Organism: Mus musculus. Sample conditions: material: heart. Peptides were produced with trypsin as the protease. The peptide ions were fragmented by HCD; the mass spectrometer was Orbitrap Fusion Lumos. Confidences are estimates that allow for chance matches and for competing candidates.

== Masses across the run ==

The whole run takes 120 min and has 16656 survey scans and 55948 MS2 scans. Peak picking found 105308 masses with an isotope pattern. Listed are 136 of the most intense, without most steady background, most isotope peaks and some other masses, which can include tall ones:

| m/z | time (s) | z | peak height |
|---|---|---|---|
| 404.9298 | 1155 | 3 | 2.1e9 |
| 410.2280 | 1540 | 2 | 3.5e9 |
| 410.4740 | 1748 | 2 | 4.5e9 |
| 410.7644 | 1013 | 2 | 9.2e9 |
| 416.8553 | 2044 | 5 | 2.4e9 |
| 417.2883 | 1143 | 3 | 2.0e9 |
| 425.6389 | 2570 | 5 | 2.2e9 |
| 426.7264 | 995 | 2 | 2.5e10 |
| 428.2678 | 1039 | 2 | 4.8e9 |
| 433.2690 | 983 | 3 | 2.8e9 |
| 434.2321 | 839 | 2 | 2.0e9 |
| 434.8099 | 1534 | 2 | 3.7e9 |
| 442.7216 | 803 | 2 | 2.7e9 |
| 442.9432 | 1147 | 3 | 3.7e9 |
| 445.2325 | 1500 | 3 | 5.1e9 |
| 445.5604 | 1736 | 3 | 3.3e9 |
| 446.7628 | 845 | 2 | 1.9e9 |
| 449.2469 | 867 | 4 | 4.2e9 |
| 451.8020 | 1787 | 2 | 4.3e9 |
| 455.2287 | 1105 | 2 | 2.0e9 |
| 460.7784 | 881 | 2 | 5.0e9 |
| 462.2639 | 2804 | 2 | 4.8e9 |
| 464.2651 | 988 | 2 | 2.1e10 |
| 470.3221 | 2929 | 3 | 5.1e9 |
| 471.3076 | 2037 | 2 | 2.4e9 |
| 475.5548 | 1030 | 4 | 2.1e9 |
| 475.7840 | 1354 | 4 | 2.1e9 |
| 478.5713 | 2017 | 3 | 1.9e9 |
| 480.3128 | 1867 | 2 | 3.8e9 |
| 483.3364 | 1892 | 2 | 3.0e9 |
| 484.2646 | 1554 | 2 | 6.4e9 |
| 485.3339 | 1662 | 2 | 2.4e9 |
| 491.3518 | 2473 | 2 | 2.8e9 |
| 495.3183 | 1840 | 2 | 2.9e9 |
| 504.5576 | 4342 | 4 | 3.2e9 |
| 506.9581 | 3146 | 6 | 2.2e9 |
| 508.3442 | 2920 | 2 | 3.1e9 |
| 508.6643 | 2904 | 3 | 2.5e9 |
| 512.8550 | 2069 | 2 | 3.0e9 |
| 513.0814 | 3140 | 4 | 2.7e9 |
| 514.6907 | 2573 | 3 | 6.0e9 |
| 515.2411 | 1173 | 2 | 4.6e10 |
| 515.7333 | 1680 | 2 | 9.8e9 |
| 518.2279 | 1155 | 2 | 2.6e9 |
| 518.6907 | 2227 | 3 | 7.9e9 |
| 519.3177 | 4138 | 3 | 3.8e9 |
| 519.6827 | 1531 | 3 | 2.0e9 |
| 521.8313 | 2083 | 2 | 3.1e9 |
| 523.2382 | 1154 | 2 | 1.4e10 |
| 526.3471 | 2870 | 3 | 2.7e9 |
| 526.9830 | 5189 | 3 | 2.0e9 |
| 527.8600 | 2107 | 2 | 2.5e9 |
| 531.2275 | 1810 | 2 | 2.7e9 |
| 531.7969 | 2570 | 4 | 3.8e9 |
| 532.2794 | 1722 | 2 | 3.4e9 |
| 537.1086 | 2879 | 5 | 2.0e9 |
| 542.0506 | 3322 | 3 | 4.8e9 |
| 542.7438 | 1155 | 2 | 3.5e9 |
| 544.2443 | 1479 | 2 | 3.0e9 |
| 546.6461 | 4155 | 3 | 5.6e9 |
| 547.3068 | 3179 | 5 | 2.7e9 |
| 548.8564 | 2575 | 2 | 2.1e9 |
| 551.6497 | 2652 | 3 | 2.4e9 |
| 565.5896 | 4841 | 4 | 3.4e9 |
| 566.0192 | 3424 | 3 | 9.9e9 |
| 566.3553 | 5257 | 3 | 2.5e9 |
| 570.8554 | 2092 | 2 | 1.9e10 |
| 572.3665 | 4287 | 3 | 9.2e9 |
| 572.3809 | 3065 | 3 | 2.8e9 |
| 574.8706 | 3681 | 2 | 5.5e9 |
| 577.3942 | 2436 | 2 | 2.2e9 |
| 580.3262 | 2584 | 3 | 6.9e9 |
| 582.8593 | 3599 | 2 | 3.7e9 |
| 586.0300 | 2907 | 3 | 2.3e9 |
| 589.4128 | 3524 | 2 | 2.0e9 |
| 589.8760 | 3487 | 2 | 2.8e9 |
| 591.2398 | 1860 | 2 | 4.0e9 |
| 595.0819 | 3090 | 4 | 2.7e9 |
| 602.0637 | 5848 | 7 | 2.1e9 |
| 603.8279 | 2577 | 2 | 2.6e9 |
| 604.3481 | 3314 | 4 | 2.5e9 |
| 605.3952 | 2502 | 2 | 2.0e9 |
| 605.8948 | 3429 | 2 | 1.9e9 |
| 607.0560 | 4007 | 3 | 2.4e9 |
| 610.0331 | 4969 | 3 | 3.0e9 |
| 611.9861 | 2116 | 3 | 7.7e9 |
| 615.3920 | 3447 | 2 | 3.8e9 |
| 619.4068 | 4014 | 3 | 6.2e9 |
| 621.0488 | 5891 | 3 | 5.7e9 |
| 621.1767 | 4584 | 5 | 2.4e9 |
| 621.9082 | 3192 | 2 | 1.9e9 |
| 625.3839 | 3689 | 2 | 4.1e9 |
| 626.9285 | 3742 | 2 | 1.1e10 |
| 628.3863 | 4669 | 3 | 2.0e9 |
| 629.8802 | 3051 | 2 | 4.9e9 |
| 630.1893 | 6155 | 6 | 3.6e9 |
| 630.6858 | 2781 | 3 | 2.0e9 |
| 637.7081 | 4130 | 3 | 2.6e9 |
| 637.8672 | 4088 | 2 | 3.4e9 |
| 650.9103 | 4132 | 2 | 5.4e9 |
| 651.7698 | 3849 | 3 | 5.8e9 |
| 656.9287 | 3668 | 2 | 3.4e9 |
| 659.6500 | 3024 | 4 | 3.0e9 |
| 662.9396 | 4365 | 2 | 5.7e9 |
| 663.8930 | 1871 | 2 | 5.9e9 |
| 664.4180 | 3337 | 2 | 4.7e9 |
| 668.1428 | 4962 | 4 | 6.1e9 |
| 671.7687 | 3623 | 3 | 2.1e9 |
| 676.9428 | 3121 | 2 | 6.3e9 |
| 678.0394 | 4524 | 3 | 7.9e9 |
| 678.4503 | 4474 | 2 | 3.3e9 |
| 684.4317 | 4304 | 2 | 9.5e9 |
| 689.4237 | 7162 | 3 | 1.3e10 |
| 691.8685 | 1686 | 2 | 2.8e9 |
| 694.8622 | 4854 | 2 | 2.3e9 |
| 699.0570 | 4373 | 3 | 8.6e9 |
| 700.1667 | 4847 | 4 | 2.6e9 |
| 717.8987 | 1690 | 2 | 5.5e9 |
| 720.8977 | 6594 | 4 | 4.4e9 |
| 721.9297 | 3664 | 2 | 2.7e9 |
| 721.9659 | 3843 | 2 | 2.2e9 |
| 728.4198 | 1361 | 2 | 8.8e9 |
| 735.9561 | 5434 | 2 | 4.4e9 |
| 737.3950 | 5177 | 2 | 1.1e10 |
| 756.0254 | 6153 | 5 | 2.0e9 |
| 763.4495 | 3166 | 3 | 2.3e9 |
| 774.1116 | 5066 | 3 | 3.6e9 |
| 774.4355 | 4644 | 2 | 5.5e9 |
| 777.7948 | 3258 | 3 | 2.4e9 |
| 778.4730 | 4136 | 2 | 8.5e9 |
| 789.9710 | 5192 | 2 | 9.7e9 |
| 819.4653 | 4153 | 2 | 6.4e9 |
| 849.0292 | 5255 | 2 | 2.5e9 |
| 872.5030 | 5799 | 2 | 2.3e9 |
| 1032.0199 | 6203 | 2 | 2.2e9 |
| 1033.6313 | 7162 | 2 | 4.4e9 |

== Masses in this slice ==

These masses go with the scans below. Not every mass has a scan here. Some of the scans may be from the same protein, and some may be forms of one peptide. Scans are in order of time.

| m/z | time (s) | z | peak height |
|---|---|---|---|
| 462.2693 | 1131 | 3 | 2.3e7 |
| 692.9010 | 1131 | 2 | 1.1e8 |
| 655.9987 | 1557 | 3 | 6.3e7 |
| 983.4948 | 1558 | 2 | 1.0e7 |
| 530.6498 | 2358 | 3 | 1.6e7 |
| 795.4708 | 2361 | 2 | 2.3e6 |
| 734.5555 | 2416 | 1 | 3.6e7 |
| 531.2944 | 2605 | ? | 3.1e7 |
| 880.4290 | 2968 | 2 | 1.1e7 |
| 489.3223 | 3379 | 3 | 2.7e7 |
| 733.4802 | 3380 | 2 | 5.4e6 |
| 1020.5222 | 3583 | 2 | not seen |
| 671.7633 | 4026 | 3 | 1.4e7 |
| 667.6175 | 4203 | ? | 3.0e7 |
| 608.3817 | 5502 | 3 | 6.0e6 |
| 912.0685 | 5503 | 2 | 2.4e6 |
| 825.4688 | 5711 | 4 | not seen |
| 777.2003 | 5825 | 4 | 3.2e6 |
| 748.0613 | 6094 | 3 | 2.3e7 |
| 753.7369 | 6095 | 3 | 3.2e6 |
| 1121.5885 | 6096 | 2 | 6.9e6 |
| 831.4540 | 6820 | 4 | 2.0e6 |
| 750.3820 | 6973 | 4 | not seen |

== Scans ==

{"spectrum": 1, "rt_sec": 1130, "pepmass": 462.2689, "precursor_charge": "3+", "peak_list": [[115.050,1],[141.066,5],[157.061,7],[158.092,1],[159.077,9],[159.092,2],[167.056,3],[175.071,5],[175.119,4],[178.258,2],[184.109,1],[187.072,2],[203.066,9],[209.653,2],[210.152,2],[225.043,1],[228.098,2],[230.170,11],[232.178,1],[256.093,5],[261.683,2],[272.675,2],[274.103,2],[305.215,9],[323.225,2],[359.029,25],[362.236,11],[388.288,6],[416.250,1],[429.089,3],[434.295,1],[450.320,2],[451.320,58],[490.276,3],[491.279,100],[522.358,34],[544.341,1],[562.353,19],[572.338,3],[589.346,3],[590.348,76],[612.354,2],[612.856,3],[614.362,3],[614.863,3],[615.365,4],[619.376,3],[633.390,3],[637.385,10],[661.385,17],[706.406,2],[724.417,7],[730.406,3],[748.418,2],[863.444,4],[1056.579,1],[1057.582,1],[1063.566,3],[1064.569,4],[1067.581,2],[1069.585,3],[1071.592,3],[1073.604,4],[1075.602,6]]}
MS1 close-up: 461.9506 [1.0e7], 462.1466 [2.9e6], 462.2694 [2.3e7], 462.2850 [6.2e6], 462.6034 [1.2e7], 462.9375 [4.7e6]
Suggested sequence: [TMTpro]-GEVASDAK[TMTpro]
P(correct): 99%
Source protein: Galectin-1 (Lgals1, P16045)
Peak annotations: y1 at 451.320, y2 at 522.358, y2^2 at 261.683, y3 at 637.385, y4 at 724.417, b1 at 362.236, b2 at 491.279, b3 at 590.348, b4 at 661.385, b5 at 748.418, b6 at 863.444, y1-17 at 434.295, y3-18 at 619.376, y4-18 at 706.406, b3-18 at 572.338, b5-18 at 730.406, a3 at 562.353, a4 at 633.390, int. AS-18 at 141.066, int. AS at 159.077, int. SD-28 at 175.071, int. DA at 187.072, int. SD at 203.066, int. ASD-18 at 256.093, int. ASD at 274.103, whole tag at 305.215

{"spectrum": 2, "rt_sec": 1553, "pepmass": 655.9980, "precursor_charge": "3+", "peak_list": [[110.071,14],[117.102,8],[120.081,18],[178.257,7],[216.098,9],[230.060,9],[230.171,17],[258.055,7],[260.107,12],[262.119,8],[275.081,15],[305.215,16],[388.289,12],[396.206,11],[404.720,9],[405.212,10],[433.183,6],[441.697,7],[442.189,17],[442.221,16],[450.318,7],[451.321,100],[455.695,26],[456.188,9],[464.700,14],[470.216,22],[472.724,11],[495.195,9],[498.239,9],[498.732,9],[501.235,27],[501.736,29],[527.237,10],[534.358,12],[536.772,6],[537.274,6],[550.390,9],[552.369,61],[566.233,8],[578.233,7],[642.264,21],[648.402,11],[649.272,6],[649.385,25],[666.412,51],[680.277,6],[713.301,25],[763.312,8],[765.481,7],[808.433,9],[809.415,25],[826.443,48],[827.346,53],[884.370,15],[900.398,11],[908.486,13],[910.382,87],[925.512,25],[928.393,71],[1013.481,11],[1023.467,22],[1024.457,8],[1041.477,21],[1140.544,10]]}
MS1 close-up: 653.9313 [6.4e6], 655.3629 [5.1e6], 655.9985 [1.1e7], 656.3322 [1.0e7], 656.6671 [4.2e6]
Suggested sequence: FNAHGDANTIVC[Carbamidomethyl]NTK[TMTpro]
P(correct): 99%
Source protein: Galectin-1 (Lgals1, P16045)
Peak annotations: y1 at 451.321, y2 at 552.369, y3 at 666.412, y4 at 826.443, y5 at 925.512, b2 at 262.119, b4 at 470.216, b5 at 527.237, b6 at 642.264, b7 at 713.301, b8 at 827.346, b9 at 928.393, b9^2 at 464.700, b10 at 1041.477, b11 at 1140.544, y2-18 at 534.358, y3-18 at 648.402, y3-17 at 649.385, y4-18 at 808.433, y4-17 at 809.415, y4-18^2 at 404.720, y4-17^2 at 405.212, y5-17 at 908.486, b9-18 at 910.382, b9-18^2 at 455.695, b9-17^2 at 456.188, b10-18 at 1023.467, b10-17 at 1024.457, a4 at 442.221, a9 at 900.398, a10 at 1013.481, int. NT at 216.098, int. VC[Carbamidomethyl] at 260.107, int. C[Carbamidomethyl]N at 275.081, immonium H at 110.071, immonium F at 120.081, whole tag at 305.215

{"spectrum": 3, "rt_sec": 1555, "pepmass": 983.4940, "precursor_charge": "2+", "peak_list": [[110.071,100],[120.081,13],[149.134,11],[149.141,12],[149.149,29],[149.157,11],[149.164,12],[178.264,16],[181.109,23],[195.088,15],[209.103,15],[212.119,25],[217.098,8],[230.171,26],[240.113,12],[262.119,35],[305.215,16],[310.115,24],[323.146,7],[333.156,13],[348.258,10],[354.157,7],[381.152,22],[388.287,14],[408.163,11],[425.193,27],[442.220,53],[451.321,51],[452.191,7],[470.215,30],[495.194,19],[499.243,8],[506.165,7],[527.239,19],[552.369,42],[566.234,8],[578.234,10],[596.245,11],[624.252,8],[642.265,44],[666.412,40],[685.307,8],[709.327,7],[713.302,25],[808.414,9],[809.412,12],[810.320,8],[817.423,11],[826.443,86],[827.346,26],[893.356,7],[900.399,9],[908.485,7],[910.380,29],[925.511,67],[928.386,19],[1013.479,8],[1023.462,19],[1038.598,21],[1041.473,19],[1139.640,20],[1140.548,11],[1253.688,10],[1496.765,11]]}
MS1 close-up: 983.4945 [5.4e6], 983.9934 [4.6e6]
Same neutral mass as scan 2, at another charge and at about the same time. Recurring here: scan 2's b9, b10, b11, y1, y2, y3, y4 and y5.
Suggested sequence: FNAHGDANTIVC[Carbamidomethyl]NTK[TMTpro]
P(correct): 99%
Source protein: Galectin-1 (Lgals1, P16045)
Peak annotations: y1 at 451.321, y2 at 552.369, y3 at 666.412, y4 at 826.443, y5 at 925.511, y6 at 1038.598, y7 at 1139.640, y8 at 1253.688, y11 at 1496.765, y12^2 at 817.423, b2 at 262.119, b3 at 333.156, b4 at 470.215, b5 at 527.239, b6 at 642.265, b7 at 713.302, b8 at 827.346, b9 at 928.386, b10 at 1041.473, b11 at 1140.548, y4-17 at 809.412, y5-17 at 908.485, y12-18^2 at 808.414, b6-18 at 624.252, b8-17 at 810.320, b9-18 at 910.380, b10-18 at 1023.462, a4 at 442.220, a5 at 499.243, a7 at 685.307, a9 at 900.399, a10 at 1013.479, int. AH-28 at 181.109, int. HG at 195.088, int. AH at 209.103, int. HGD at 310.115, int. NAH at 323.146, int. AHGD at 381.152, immonium H at 110.071, immonium F at 120.081, whole tag at 305.215

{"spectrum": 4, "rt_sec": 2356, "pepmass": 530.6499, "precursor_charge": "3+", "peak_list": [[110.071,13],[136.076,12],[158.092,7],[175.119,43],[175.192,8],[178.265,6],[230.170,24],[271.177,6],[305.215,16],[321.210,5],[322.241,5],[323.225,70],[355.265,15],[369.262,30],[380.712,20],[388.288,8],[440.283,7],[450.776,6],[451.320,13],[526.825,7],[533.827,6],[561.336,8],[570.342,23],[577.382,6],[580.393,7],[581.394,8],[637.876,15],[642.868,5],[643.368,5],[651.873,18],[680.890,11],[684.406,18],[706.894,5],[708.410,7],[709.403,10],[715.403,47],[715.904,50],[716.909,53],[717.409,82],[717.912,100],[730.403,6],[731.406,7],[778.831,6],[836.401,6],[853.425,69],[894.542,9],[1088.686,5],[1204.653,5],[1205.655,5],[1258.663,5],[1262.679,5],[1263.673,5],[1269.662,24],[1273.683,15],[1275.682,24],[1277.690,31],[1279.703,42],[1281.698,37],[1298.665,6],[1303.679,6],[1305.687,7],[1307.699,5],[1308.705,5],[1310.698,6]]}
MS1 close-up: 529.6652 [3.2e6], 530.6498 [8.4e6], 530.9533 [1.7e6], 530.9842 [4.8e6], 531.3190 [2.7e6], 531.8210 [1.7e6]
Suggested sequence: [TMTpro]-K[TMTpro]PMSSYLR
P(correct): 99%
Source protein: Transcription factor A, mitochondrial (Tfam, P40630)
Peak annotations: y1 at 175.119, y7 at 853.425, b1^2 at 369.262, b4^2 at 526.825, b5^2 at 570.342, b6^2 at 651.873, b7^2 at 708.410, y1-17 at 158.092, y2-17 at 271.177, y7-17 at 836.401, b5-18^2 at 561.336, b6-18^2 at 642.868, immonium Y at 136.076, whole tag at 305.215, b6-18^2 M+1 at 643.368

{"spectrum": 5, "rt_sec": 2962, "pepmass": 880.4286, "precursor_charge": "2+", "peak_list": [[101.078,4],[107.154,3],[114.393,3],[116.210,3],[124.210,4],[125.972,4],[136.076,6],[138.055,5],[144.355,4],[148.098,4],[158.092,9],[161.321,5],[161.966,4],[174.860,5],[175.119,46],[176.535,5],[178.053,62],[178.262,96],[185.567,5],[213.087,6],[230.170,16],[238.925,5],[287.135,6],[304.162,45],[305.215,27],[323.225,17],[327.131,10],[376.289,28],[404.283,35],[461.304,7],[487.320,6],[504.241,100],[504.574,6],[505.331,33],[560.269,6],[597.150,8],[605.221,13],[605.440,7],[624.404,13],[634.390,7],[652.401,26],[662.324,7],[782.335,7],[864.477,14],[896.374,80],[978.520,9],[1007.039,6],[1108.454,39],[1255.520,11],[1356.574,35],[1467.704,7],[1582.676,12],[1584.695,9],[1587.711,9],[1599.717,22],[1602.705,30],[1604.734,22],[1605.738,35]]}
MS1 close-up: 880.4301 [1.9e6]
Suggested sequence: [TMTpro]-VTFPDNYDAEER
P(correct): 99%
Source protein: Inactive ADP-ribosyltransferase ARH2 (Adprhl1, Q8BGK2)
Peak annotations: y1 at 175.119, y2 at 304.162, y4 at 504.241, y6 at 782.335, y7 at 896.374, y9 at 1108.454, y10 at 1255.520, y11 at 1356.574, b1 at 404.283, b2 at 505.331, b3 at 652.401, b5 at 864.477, b6 at 978.520, y1-17 at 158.092, y2-17 at 287.135, b2-18 at 487.320, b3-18 at 634.390, a1 at 376.289, a3 at 624.404, int. PD at 213.087, int. PDN at 327.131, int. PDNYD at 605.221, immonium Y at 136.076, whole tag at 305.215

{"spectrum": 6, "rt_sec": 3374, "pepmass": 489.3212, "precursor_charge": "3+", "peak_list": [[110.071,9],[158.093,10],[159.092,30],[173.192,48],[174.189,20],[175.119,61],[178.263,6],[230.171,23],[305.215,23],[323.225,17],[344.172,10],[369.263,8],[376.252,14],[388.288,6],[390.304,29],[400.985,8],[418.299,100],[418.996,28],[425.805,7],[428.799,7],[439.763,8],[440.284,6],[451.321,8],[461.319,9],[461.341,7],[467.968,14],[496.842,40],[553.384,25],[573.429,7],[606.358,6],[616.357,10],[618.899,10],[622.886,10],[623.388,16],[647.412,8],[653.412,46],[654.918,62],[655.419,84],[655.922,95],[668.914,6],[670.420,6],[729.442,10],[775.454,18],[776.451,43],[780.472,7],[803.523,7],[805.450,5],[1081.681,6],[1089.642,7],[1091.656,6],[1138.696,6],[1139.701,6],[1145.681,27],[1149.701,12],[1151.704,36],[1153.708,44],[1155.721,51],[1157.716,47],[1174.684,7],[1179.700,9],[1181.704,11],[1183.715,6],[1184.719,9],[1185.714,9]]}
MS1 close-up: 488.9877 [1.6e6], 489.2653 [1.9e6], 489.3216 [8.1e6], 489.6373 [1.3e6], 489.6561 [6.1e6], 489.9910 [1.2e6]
Suggested sequence: [TMTpro]-K[TMTpro]IAALWR
P(correct): 99%
Source protein: Transcription factor A, mitochondrial (Tfam, P40630)
Peak annotations: y1 at 175.119, y5 at 616.357, y6 at 729.442, b1^2 at 369.263, b2^2 at 425.805, b3^2 at 461.319, b4^2 at 496.842, b5^2 at 553.384, y1-17 at 158.093, y2-17 at 344.172, immonium W at 159.092, whole tag at 305.215

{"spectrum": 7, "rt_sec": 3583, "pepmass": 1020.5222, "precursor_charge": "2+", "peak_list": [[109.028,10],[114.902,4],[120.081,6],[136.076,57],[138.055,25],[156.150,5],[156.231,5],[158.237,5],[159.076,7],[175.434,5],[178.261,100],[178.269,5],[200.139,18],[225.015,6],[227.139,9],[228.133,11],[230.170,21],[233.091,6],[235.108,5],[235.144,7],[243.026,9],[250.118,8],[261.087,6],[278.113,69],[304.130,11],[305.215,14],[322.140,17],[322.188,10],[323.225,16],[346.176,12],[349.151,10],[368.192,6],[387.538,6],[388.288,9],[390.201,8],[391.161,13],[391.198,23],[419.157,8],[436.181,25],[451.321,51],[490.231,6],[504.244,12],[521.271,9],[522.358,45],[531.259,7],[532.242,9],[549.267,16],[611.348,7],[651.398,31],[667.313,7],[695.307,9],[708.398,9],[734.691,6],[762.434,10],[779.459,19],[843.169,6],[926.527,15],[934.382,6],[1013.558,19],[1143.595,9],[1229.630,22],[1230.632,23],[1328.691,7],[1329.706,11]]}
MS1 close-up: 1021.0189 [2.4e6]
Suggested sequence: SAYNIYVSESFQEAK[TMTpro]
P(correct): 99%
Source protein: Transcription factor A, mitochondrial (Tfam, P40630)
Peak annotations: y1 at 451.321, y2 at 522.358, y3 at 651.398, y4 at 779.459, y5 at 926.527, y6 at 1013.558, y8 at 1229.630, y9 at 1328.691, b2 at 159.076, b3 at 322.140, b4 at 436.181, b5 at 549.267, y4-17 at 762.434, b3-18 at 304.130, b4-17 at 419.157, b5-18 at 531.259, b5-17 at 532.242, b6-17 at 695.307, a5 at 521.271, int. NI-28 at 200.139, int. NI at 228.133, int. AY at 235.108, int. YN-28 at 250.118, int. YN at 278.113, int. AYN at 349.151, int. YNI at 391.198, immonium F at 120.081, immonium Y at 136.076, whole tag at 305.215, y8 M+1 at 1230.632

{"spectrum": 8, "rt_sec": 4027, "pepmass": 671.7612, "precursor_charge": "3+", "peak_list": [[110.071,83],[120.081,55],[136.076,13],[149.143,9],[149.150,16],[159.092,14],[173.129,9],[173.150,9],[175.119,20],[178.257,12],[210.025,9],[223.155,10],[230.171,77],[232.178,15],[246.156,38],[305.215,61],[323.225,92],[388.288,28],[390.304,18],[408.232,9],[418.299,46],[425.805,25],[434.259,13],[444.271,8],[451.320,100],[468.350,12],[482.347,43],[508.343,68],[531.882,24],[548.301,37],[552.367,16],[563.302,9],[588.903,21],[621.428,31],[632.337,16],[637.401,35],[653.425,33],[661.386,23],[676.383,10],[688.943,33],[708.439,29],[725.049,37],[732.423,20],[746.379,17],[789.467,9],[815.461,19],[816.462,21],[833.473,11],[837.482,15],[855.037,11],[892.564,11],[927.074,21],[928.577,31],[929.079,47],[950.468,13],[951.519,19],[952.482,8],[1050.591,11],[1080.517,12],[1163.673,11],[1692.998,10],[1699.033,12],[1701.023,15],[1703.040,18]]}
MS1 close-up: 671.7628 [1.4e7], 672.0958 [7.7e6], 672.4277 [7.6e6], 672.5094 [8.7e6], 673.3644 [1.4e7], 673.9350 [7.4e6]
Suggested sequence: [TMTpro]-LK[TMTpro]LVNEAWK[TMTpro]
P(correct): 99%
Source protein: Transcription factor A, mitochondrial (Tfam, P40630)
Peak annotations: y1 at 451.320, y2 at 637.401, y3 at 708.439, y4 at 837.482, y5 at 951.519, y6 at 1050.591, y7 at 1163.673, b1 at 418.299, b2^2 at 425.805, b3^2 at 482.347, b4^2 at 531.882, b5^2 at 588.903, b6^2 at 653.425, b7^2 at 688.943, a1 at 390.304, immonium W at 159.092, whole tag at 305.215

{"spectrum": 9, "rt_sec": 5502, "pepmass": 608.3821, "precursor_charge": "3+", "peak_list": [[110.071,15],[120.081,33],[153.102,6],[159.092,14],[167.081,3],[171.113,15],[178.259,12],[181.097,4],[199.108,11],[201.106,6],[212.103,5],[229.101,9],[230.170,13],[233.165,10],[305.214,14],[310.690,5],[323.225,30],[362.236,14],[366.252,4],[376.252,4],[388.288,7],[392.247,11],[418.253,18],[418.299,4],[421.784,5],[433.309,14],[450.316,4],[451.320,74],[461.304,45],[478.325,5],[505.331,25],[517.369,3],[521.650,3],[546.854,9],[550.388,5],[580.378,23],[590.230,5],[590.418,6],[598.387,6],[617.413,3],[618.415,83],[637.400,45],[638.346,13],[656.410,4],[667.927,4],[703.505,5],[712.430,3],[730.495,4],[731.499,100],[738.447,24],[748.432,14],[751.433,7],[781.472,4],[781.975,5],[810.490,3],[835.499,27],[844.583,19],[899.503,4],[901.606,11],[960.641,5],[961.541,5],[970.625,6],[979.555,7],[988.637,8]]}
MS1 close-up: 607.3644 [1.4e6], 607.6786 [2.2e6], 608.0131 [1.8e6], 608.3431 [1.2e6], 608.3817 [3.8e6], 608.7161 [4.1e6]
Suggested sequence: [TMTpro]-SLLLIGSPTWK[TMTpro]
P(correct): 99%
Source protein: Phosphatidylinositol-glycan-specific phospholipase D (Gpld1, O70362)
Peak annotations: y1 at 451.320, y2 at 637.400, y3 at 738.447, y4 at 835.499, y4^2 at 418.253, y6 at 979.555, b1 at 392.247, b2 at 505.331, b3 at 618.415, b4 at 731.499, b5 at 844.583, b6 at 901.606, b7 at 988.637, y1-18 at 433.309, y2-17^2 at 310.690, y6-18 at 961.541, b7-18 at 970.625, a3 at 590.418, a4 at 703.505, a7 at 960.641, int. IG at 171.113, int. PT-18 at 181.097, int. PT at 199.108, immonium W at 159.092, whole tag at 305.214

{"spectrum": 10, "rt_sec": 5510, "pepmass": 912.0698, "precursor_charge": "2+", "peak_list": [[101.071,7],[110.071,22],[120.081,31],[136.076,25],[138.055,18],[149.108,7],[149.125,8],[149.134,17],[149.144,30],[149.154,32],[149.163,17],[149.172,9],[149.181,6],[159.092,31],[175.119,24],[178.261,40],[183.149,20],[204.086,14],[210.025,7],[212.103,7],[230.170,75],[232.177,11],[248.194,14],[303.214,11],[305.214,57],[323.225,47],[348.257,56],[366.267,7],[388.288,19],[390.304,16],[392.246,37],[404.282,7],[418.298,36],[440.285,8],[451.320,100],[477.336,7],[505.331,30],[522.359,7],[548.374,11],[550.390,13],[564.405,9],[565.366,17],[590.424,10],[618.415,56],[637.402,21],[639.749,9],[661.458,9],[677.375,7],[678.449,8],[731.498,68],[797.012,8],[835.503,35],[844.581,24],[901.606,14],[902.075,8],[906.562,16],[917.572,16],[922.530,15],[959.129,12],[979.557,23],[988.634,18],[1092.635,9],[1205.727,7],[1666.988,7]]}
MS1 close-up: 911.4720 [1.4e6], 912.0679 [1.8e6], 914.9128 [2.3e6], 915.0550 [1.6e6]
The same neutral mass as scan 9, in a different charge state and at about the same time. Shared peaks include scan 9's b4, b5, b6, b7, y1, y2, y4 and y6.
Suggested sequence: [TMTpro]-SLLLIGSPTWK[TMTpro]
P(correct): 99%
Source protein: Phosphatidylinositol-glycan-specific phospholipase D (Gpld1, O70362)
Peak annotations: y1 at 451.320, y2 at 637.402, y4 at 835.503, y5 at 922.530, y6 at 979.557, y7 at 1092.635, y8 at 1205.727, b1 at 392.246, b2 at 505.331, b3 at 618.415, b4 at 731.498, b5 at 844.581, b6 at 901.606, b7 at 988.634, a2 at 477.336, a3 at 590.424, immonium W at 159.092, whole tag at 305.214

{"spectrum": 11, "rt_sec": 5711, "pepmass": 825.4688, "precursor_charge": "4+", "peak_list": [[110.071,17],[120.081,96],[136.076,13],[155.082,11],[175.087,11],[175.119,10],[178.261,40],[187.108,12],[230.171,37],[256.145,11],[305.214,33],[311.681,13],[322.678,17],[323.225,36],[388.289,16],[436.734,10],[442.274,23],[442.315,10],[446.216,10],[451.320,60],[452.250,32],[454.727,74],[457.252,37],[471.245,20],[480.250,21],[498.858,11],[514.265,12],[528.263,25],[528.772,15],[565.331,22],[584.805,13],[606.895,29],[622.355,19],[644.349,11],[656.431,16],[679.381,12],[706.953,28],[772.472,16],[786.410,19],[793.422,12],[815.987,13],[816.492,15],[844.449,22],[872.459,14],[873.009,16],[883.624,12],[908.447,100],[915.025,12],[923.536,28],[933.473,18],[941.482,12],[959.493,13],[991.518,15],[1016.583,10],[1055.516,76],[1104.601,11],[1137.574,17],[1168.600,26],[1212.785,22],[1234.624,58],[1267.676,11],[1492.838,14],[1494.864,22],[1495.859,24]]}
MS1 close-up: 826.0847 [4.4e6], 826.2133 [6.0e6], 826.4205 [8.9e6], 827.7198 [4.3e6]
Suggested sequence: [TMTpro]-M[Oxidation]LGGNDFLVSVTNSMTVSELK[TMTpro]K[TMTpro]
P(correct): 90%
Source protein: Ubiquitin-like protein ISG15 (Isg15, Q64339)
Peak annotations: y1 at 451.320, y2 at 883.624, y2^2 at 442.315, y3^2 at 498.858, y5 at 1212.785, y5^2 at 606.895, y6^2 at 656.431, y7^2 at 706.953, y8^2 at 772.472, y9^2 at 815.987, y10^2 at 873.009, y11^2 at 923.536, y13^2 at 1016.583, b1 at 452.250, b2 at 565.331, b3 at 622.355, b4 at 679.381, b5 at 793.422, b6 at 908.447, b7 at 1055.516, b8 at 1168.600, b9 at 1267.676, y11-17^2 at 915.025, b6-64 at 844.449, b7-64 at 991.518, b8-64 at 1104.601, int. VS at 187.108, immonium F at 120.081, whole tag at 305.214, y9^2 M+1 at 816.492

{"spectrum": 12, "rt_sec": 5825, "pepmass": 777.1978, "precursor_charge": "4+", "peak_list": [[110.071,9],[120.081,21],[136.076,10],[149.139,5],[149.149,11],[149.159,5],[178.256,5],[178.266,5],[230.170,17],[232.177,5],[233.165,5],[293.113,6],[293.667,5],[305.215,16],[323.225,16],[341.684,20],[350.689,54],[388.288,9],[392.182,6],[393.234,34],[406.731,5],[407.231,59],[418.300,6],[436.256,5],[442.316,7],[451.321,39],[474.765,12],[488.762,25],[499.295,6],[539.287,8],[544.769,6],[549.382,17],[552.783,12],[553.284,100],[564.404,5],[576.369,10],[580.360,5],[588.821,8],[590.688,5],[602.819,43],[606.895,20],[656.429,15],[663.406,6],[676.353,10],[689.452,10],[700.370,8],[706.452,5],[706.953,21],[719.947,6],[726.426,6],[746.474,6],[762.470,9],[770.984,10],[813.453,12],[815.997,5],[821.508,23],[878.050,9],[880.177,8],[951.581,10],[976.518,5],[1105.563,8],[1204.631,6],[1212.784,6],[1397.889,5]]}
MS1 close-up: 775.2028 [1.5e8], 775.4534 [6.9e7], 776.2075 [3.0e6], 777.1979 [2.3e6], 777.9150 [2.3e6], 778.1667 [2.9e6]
Suggested sequence: [TMTpro]-GHSNIYEVFLTQTVDTLK[TMTpro]K[TMTpro]
P(correct): 99%
Source protein: Ubiquitin-like protein ISG15 (Isg15, Q64339)
Peak annotations: y1 at 451.321, y2^2 at 442.316, y4^2 at 549.382, y5 at 1212.784, y5^2 at 606.895, y6^2 at 656.429, y7^2 at 706.953, y8^2 at 770.984, y9^2 at 821.508, y10^2 at 878.050, y11^2 at 951.581, b2 at 499.295, b3^2 at 293.667, b4 at 700.370, b4^2 at 350.689, b5 at 813.453, b5^2 at 407.231, b6 at 976.518, b6^2 at 488.762, b7 at 1105.563, b7^2 at 553.284, b8 at 1204.631, b8^2 at 602.819, b9^2 at 676.353, y8-17^2 at 762.470, b4-18^2 at 341.684, b7-17^2 at 544.769, int. YE at 293.113, int. YEV at 392.182, immonium H at 110.071, immonium F at 120.081, immonium Y at 136.076, whole tag at 305.215

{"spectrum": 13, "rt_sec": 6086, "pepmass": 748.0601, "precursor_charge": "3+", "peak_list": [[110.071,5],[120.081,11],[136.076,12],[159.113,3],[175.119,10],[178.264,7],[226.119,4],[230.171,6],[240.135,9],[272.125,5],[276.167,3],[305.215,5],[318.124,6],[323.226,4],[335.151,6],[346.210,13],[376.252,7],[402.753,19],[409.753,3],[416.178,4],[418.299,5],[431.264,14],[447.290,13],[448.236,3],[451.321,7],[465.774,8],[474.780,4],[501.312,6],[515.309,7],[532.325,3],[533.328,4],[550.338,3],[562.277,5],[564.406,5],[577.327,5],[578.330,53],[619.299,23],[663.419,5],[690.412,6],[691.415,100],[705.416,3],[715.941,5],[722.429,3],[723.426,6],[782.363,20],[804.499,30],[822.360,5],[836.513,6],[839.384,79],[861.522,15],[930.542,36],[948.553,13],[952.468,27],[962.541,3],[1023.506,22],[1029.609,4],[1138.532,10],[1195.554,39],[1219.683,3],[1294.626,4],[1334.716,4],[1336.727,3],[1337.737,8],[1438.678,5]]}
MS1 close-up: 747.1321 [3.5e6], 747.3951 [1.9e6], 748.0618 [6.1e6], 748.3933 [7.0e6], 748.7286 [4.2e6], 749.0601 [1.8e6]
Suggested sequence: [TMTpro]-AAMLLGSVGDALGYGNIC[Carbamidomethyl]R
P(correct): 99%
Source protein: Inactive ADP-ribosyltransferase ARH2 (Adprhl1, Q8BGK2)
Peak annotations: y1 at 175.119, y2 at 335.151, y3 at 448.236, y4 at 562.277, y5 at 619.299, y6 at 782.363, y7 at 839.384, y8 at 952.468, y9 at 1023.506, y10 at 1138.532, y11 at 1195.554, y12 at 1294.626, y14 at 1438.678, b1 at 376.252, b2 at 447.290, b3 at 578.330, b4 at 691.415, b5 at 804.499, b6 at 861.522, b7 at 948.553, y2-17 at 318.124, y7-17 at 822.360, b7-18 at 930.542, b8-18 at 1029.609, a3 at 550.338, a4 at 663.419, int. VGD at 272.125, immonium Y at 136.076, whole tag at 305.215

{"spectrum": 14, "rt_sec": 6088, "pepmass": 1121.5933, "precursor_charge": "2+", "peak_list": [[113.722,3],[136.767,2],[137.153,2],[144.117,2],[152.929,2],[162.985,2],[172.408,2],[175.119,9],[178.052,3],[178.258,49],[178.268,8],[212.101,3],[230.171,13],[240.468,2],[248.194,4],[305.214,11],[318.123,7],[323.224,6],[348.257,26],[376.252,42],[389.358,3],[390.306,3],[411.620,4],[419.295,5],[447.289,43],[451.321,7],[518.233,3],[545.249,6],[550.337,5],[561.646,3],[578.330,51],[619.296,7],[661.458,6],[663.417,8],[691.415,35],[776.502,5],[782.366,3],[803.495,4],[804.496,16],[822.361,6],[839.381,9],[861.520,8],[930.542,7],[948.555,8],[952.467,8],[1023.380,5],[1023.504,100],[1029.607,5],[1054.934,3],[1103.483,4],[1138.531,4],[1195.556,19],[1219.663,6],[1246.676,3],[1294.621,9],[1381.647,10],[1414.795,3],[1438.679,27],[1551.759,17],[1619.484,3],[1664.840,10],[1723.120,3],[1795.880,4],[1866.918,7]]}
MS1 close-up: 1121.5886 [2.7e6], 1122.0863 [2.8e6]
The same neutral mass as scan 13, at another charge and at about the same time. Recurring here: that scan's y6, y7, y8, y9, y10, y11, y12 and y14.
Suggested sequence: [TMTpro]-AAMLLGSVGDALGYGNIC[Carbamidomethyl]R
P(correct): 99%
Source protein: Inactive ADP-ribosyltransferase ARH2 (Adprhl1, Q8BGK2)
Peak annotations: y1 at 175.119, y5 at 619.296, y6 at 782.366, y7 at 839.381, y8 at 952.467, y9 at 1023.504, y10 at 1138.531, y11 at 1195.556, y12 at 1294.621, y13 at 1381.647, y14 at 1438.679, y15 at 1551.759, y16 at 1664.840, y17 at 1795.880, y18 at 1866.918, b1 at 376.252, b2 at 447.289, b3 at 578.330, b4 at 691.415, b5 at 804.496, b6 at 861.520, b7 at 948.555, b10 at 1219.663, y2-17 at 318.123, y4-17 at 545.249, y7-17 at 822.361, b7-18 at 930.542, b8-18 at 1029.607, a1 at 348.257, a2 at 419.295, a3 at 550.337, a4 at 663.417, a5 at 776.502, whole tag at 305.214

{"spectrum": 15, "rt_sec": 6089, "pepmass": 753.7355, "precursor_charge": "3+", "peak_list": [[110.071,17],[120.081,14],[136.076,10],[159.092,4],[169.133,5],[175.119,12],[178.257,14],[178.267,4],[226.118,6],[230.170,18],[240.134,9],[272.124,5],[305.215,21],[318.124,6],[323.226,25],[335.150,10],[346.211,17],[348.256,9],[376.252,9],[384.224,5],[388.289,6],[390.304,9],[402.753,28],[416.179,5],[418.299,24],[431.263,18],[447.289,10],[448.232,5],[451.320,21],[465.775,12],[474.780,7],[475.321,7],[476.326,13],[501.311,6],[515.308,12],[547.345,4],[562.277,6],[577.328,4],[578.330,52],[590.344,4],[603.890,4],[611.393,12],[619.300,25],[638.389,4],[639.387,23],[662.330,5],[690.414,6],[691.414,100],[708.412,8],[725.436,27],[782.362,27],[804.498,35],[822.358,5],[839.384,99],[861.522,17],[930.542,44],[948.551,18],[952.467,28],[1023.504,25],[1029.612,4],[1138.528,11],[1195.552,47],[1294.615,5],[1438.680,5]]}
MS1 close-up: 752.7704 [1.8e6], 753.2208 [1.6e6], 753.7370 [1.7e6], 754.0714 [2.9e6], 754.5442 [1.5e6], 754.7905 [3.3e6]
Suggested sequence: [TMTpro]-AAM[Oxidation]LLGSVGDALGYGNIC[Carbamidomethyl]R as its M+1 isotope
P(correct): 90%
Source protein: Inactive ADP-ribosyltransferase ARH2 (Adprhl1, Q8BGK2)
Peak annotations: y1 at 175.119, y2 at 335.150, y3 at 448.232, y4 at 562.277, y5 at 619.300, y6 at 782.362, y7 at 839.384, y8 at 952.467, y9 at 1023.504, y10 at 1138.528, y11 at 1195.552, y12 at 1294.615, y14 at 1438.680, b1 at 376.252, b2 at 447.289, y2-17 at 318.124, y7-17 at 822.358, a1 at 348.256, int. VGD at 272.124, immonium Y at 136.076, whole tag at 305.215

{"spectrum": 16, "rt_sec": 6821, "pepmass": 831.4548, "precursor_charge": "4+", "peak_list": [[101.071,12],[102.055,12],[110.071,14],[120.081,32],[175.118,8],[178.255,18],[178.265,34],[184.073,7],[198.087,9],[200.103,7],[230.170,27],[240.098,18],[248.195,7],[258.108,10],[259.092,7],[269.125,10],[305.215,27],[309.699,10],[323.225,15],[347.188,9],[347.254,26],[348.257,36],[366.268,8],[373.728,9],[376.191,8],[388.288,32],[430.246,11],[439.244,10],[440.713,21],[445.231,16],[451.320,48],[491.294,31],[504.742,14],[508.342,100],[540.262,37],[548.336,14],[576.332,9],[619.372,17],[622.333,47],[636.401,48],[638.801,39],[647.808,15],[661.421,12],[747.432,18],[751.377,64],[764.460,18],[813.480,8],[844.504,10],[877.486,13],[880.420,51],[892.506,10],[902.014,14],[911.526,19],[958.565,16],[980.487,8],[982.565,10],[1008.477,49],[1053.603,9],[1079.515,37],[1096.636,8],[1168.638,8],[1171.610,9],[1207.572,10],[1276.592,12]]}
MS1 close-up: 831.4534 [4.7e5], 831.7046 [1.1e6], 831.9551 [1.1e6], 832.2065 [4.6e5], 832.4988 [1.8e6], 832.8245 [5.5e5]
Suggested sequence: [TMTpro]-WMEEQAQSLIDK[TMTpro]TTAAFQQGK[TMTpro]
P(correct): 99%
Source protein: U1 small nuclear ribonucleoprotein C (Snrpc, Q62241)
Peak annotations: y1 at 451.320, y2 at 508.342, y3 at 636.401, y4 at 764.460, y5 at 911.526, y6 at 982.565, y7 at 1053.603, y10^2 at 844.504, y11^2 at 902.014, y12^2 at 958.565, b1 at 491.294, b2 at 622.333, b3 at 751.377, b4 at 880.420, b5 at 1008.477, b6 at 1079.515, b7 at 1207.572, y3-17 at 619.372, y4-17 at 747.432, b8-18 at 1276.592, a5 at 980.487, int. QA at 200.103, int. EQ-18 at 240.098, int. EQ at 258.108, int. EE at 259.092, int. DK[TMTpro] at 548.336, int. IDK[TMTpro] at 661.421, immonium Q at 101.071, immonium E at 102.055, immonium F at 120.081, whole tag at 305.215

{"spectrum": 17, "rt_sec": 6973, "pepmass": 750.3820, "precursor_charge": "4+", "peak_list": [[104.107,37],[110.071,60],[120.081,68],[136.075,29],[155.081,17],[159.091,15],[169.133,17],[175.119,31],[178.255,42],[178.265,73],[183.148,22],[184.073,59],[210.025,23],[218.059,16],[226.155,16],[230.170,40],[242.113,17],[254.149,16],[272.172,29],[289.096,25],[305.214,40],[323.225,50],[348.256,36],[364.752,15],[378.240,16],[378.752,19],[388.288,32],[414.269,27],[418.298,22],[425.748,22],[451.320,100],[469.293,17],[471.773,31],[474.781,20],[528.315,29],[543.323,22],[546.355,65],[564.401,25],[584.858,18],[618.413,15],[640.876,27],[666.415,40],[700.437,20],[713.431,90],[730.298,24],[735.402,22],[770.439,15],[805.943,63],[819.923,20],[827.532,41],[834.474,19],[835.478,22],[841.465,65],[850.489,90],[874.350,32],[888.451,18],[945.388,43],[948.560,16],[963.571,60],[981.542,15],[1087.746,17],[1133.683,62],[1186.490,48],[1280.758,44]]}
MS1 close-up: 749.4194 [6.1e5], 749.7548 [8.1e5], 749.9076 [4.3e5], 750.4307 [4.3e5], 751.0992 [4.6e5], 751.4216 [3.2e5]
Suggested sequence: AMFHGGESGATGTIAGC[Carbamidomethyl]LFGLLHGLATVPR
P(correct): 90%
Source protein: Inactive ADP-ribosyltransferase ARH2 (Adprhl1, Q8BGK2)
Peak annotations: y1 at 175.119, y2 at 272.172, y5 at 543.323, y7 at 713.431, y8 at 850.489, y8^2 at 425.748, y9 at 963.571, y11 at 1133.683, y12 at 1280.758, y12^2 at 640.876, y15^2 at 805.943, y16^2 at 841.465, b7 at 730.298, b9 at 874.350, b10 at 945.388, b13-18 at 1186.490, int. GC[Carbamidomethyl] at 218.059, int. AGC[Carbamidomethyl] at 289.096, immonium H at 110.071, immonium F at 120.081

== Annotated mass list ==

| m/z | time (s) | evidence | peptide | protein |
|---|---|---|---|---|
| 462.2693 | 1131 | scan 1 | [TMTpro]-GEVASDAK[TMTpro] | Lgals1 |
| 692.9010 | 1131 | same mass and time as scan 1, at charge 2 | [TMTpro]-GEVASDAK[TMTpro] | Lgals1 |
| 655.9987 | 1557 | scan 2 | FNAHGDANTIVC[Carbamidomethyl]NTK[TMTpro] | Lgals1 |
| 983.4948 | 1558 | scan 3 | FNAHGDANTIVC[Carbamidomethyl]NTK[TMTpro] | Lgals1 |
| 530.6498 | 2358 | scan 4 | [TMTpro]-K[TMTpro]PMSSYLR | Tfam |
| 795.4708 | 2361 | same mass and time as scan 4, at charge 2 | [TMTpro]-K[TMTpro]PMSSYLR | Tfam |
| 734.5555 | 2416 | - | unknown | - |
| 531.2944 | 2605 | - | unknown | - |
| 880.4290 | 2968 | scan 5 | [TMTpro]-VTFPDNYDAEER | Adprhl1 |
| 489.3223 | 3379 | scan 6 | [TMTpro]-K[TMTpro]IAALWR | Tfam |
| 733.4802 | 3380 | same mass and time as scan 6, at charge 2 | [TMTpro]-K[TMTpro]IAALWR | Tfam |
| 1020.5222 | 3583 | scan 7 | SAYNIYVSESFQEAK[TMTpro] | Tfam |
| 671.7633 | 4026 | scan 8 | [TMTpro]-LK[TMTpro]LVNEAWK[TMTpro] | Tfam |
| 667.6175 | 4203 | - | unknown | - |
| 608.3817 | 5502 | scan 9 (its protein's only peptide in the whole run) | [TMTpro]-SLLLIGSPTWK[TMTpro] | Gpld1 (rests on one peptide) |
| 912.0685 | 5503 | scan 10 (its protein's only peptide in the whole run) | [TMTpro]-SLLLIGSPTWK[TMTpro] | Gpld1 (rests on one peptide) |
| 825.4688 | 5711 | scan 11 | [TMTpro]-M[Oxidation]LGGNDFLVSVTNSMTVSELK[TMTpro]K[TMTpro] | Isg15 |
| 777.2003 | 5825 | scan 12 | [TMTpro]-GHSNIYEVFLTQTVDTLK[TMTpro]K[TMTpro] | Isg15 |
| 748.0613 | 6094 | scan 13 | [TMTpro]-AAMLLGSVGDALGYGNIC[Carbamidomethyl]R | Adprhl1 |
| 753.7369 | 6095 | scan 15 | [TMTpro]-AAM[Oxidation]LLGSVGDALGYGNIC[Carbamidomethyl]R as its M+1 isotope | Adprhl1 |
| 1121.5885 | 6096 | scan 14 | [TMTpro]-AAMLLGSVGDALGYGNIC[Carbamidomethyl]R | Adprhl1 |
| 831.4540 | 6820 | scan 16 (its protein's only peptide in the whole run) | [TMTpro]-WMEEQAQSLIDK[TMTpro]TTAAFQQGK[TMTpro] | Snrpc (rests on one peptide) |
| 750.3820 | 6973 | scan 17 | AMFHGGESGATGTIAGC[Carbamidomethyl]LFGLLHGLATVPR | Adprhl1 |

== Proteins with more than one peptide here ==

- Scans 1, 2 and 3: 2 peptides of Galectin-1 (Lgals1, P16045). These scans cover residues 22-29 and 50-64 of its 135 residues.
- Scans 4, 6, 7 and 8: 4 peptides of Transcription factor A, mitochondrial (Tfam, P40630). These scans cover residues 51-58, 82-88, 159-173 and 181-189 of its 243 residues.
- Scans 5, 13, 14, 15 and 17: 3 peptides of Inactive ADP-ribosyltransferase ARH2 (Adprhl1, Q8BGK2). These scans cover residues 6-24, 244-255 and 297-326 of its 353 residues.
- Scans 11 and 12: 2 peptides of Ubiquitin-like protein ISG15 (Isg15, Q64339). These scans cover residues 9-30 and 89-107 of its 161 residues.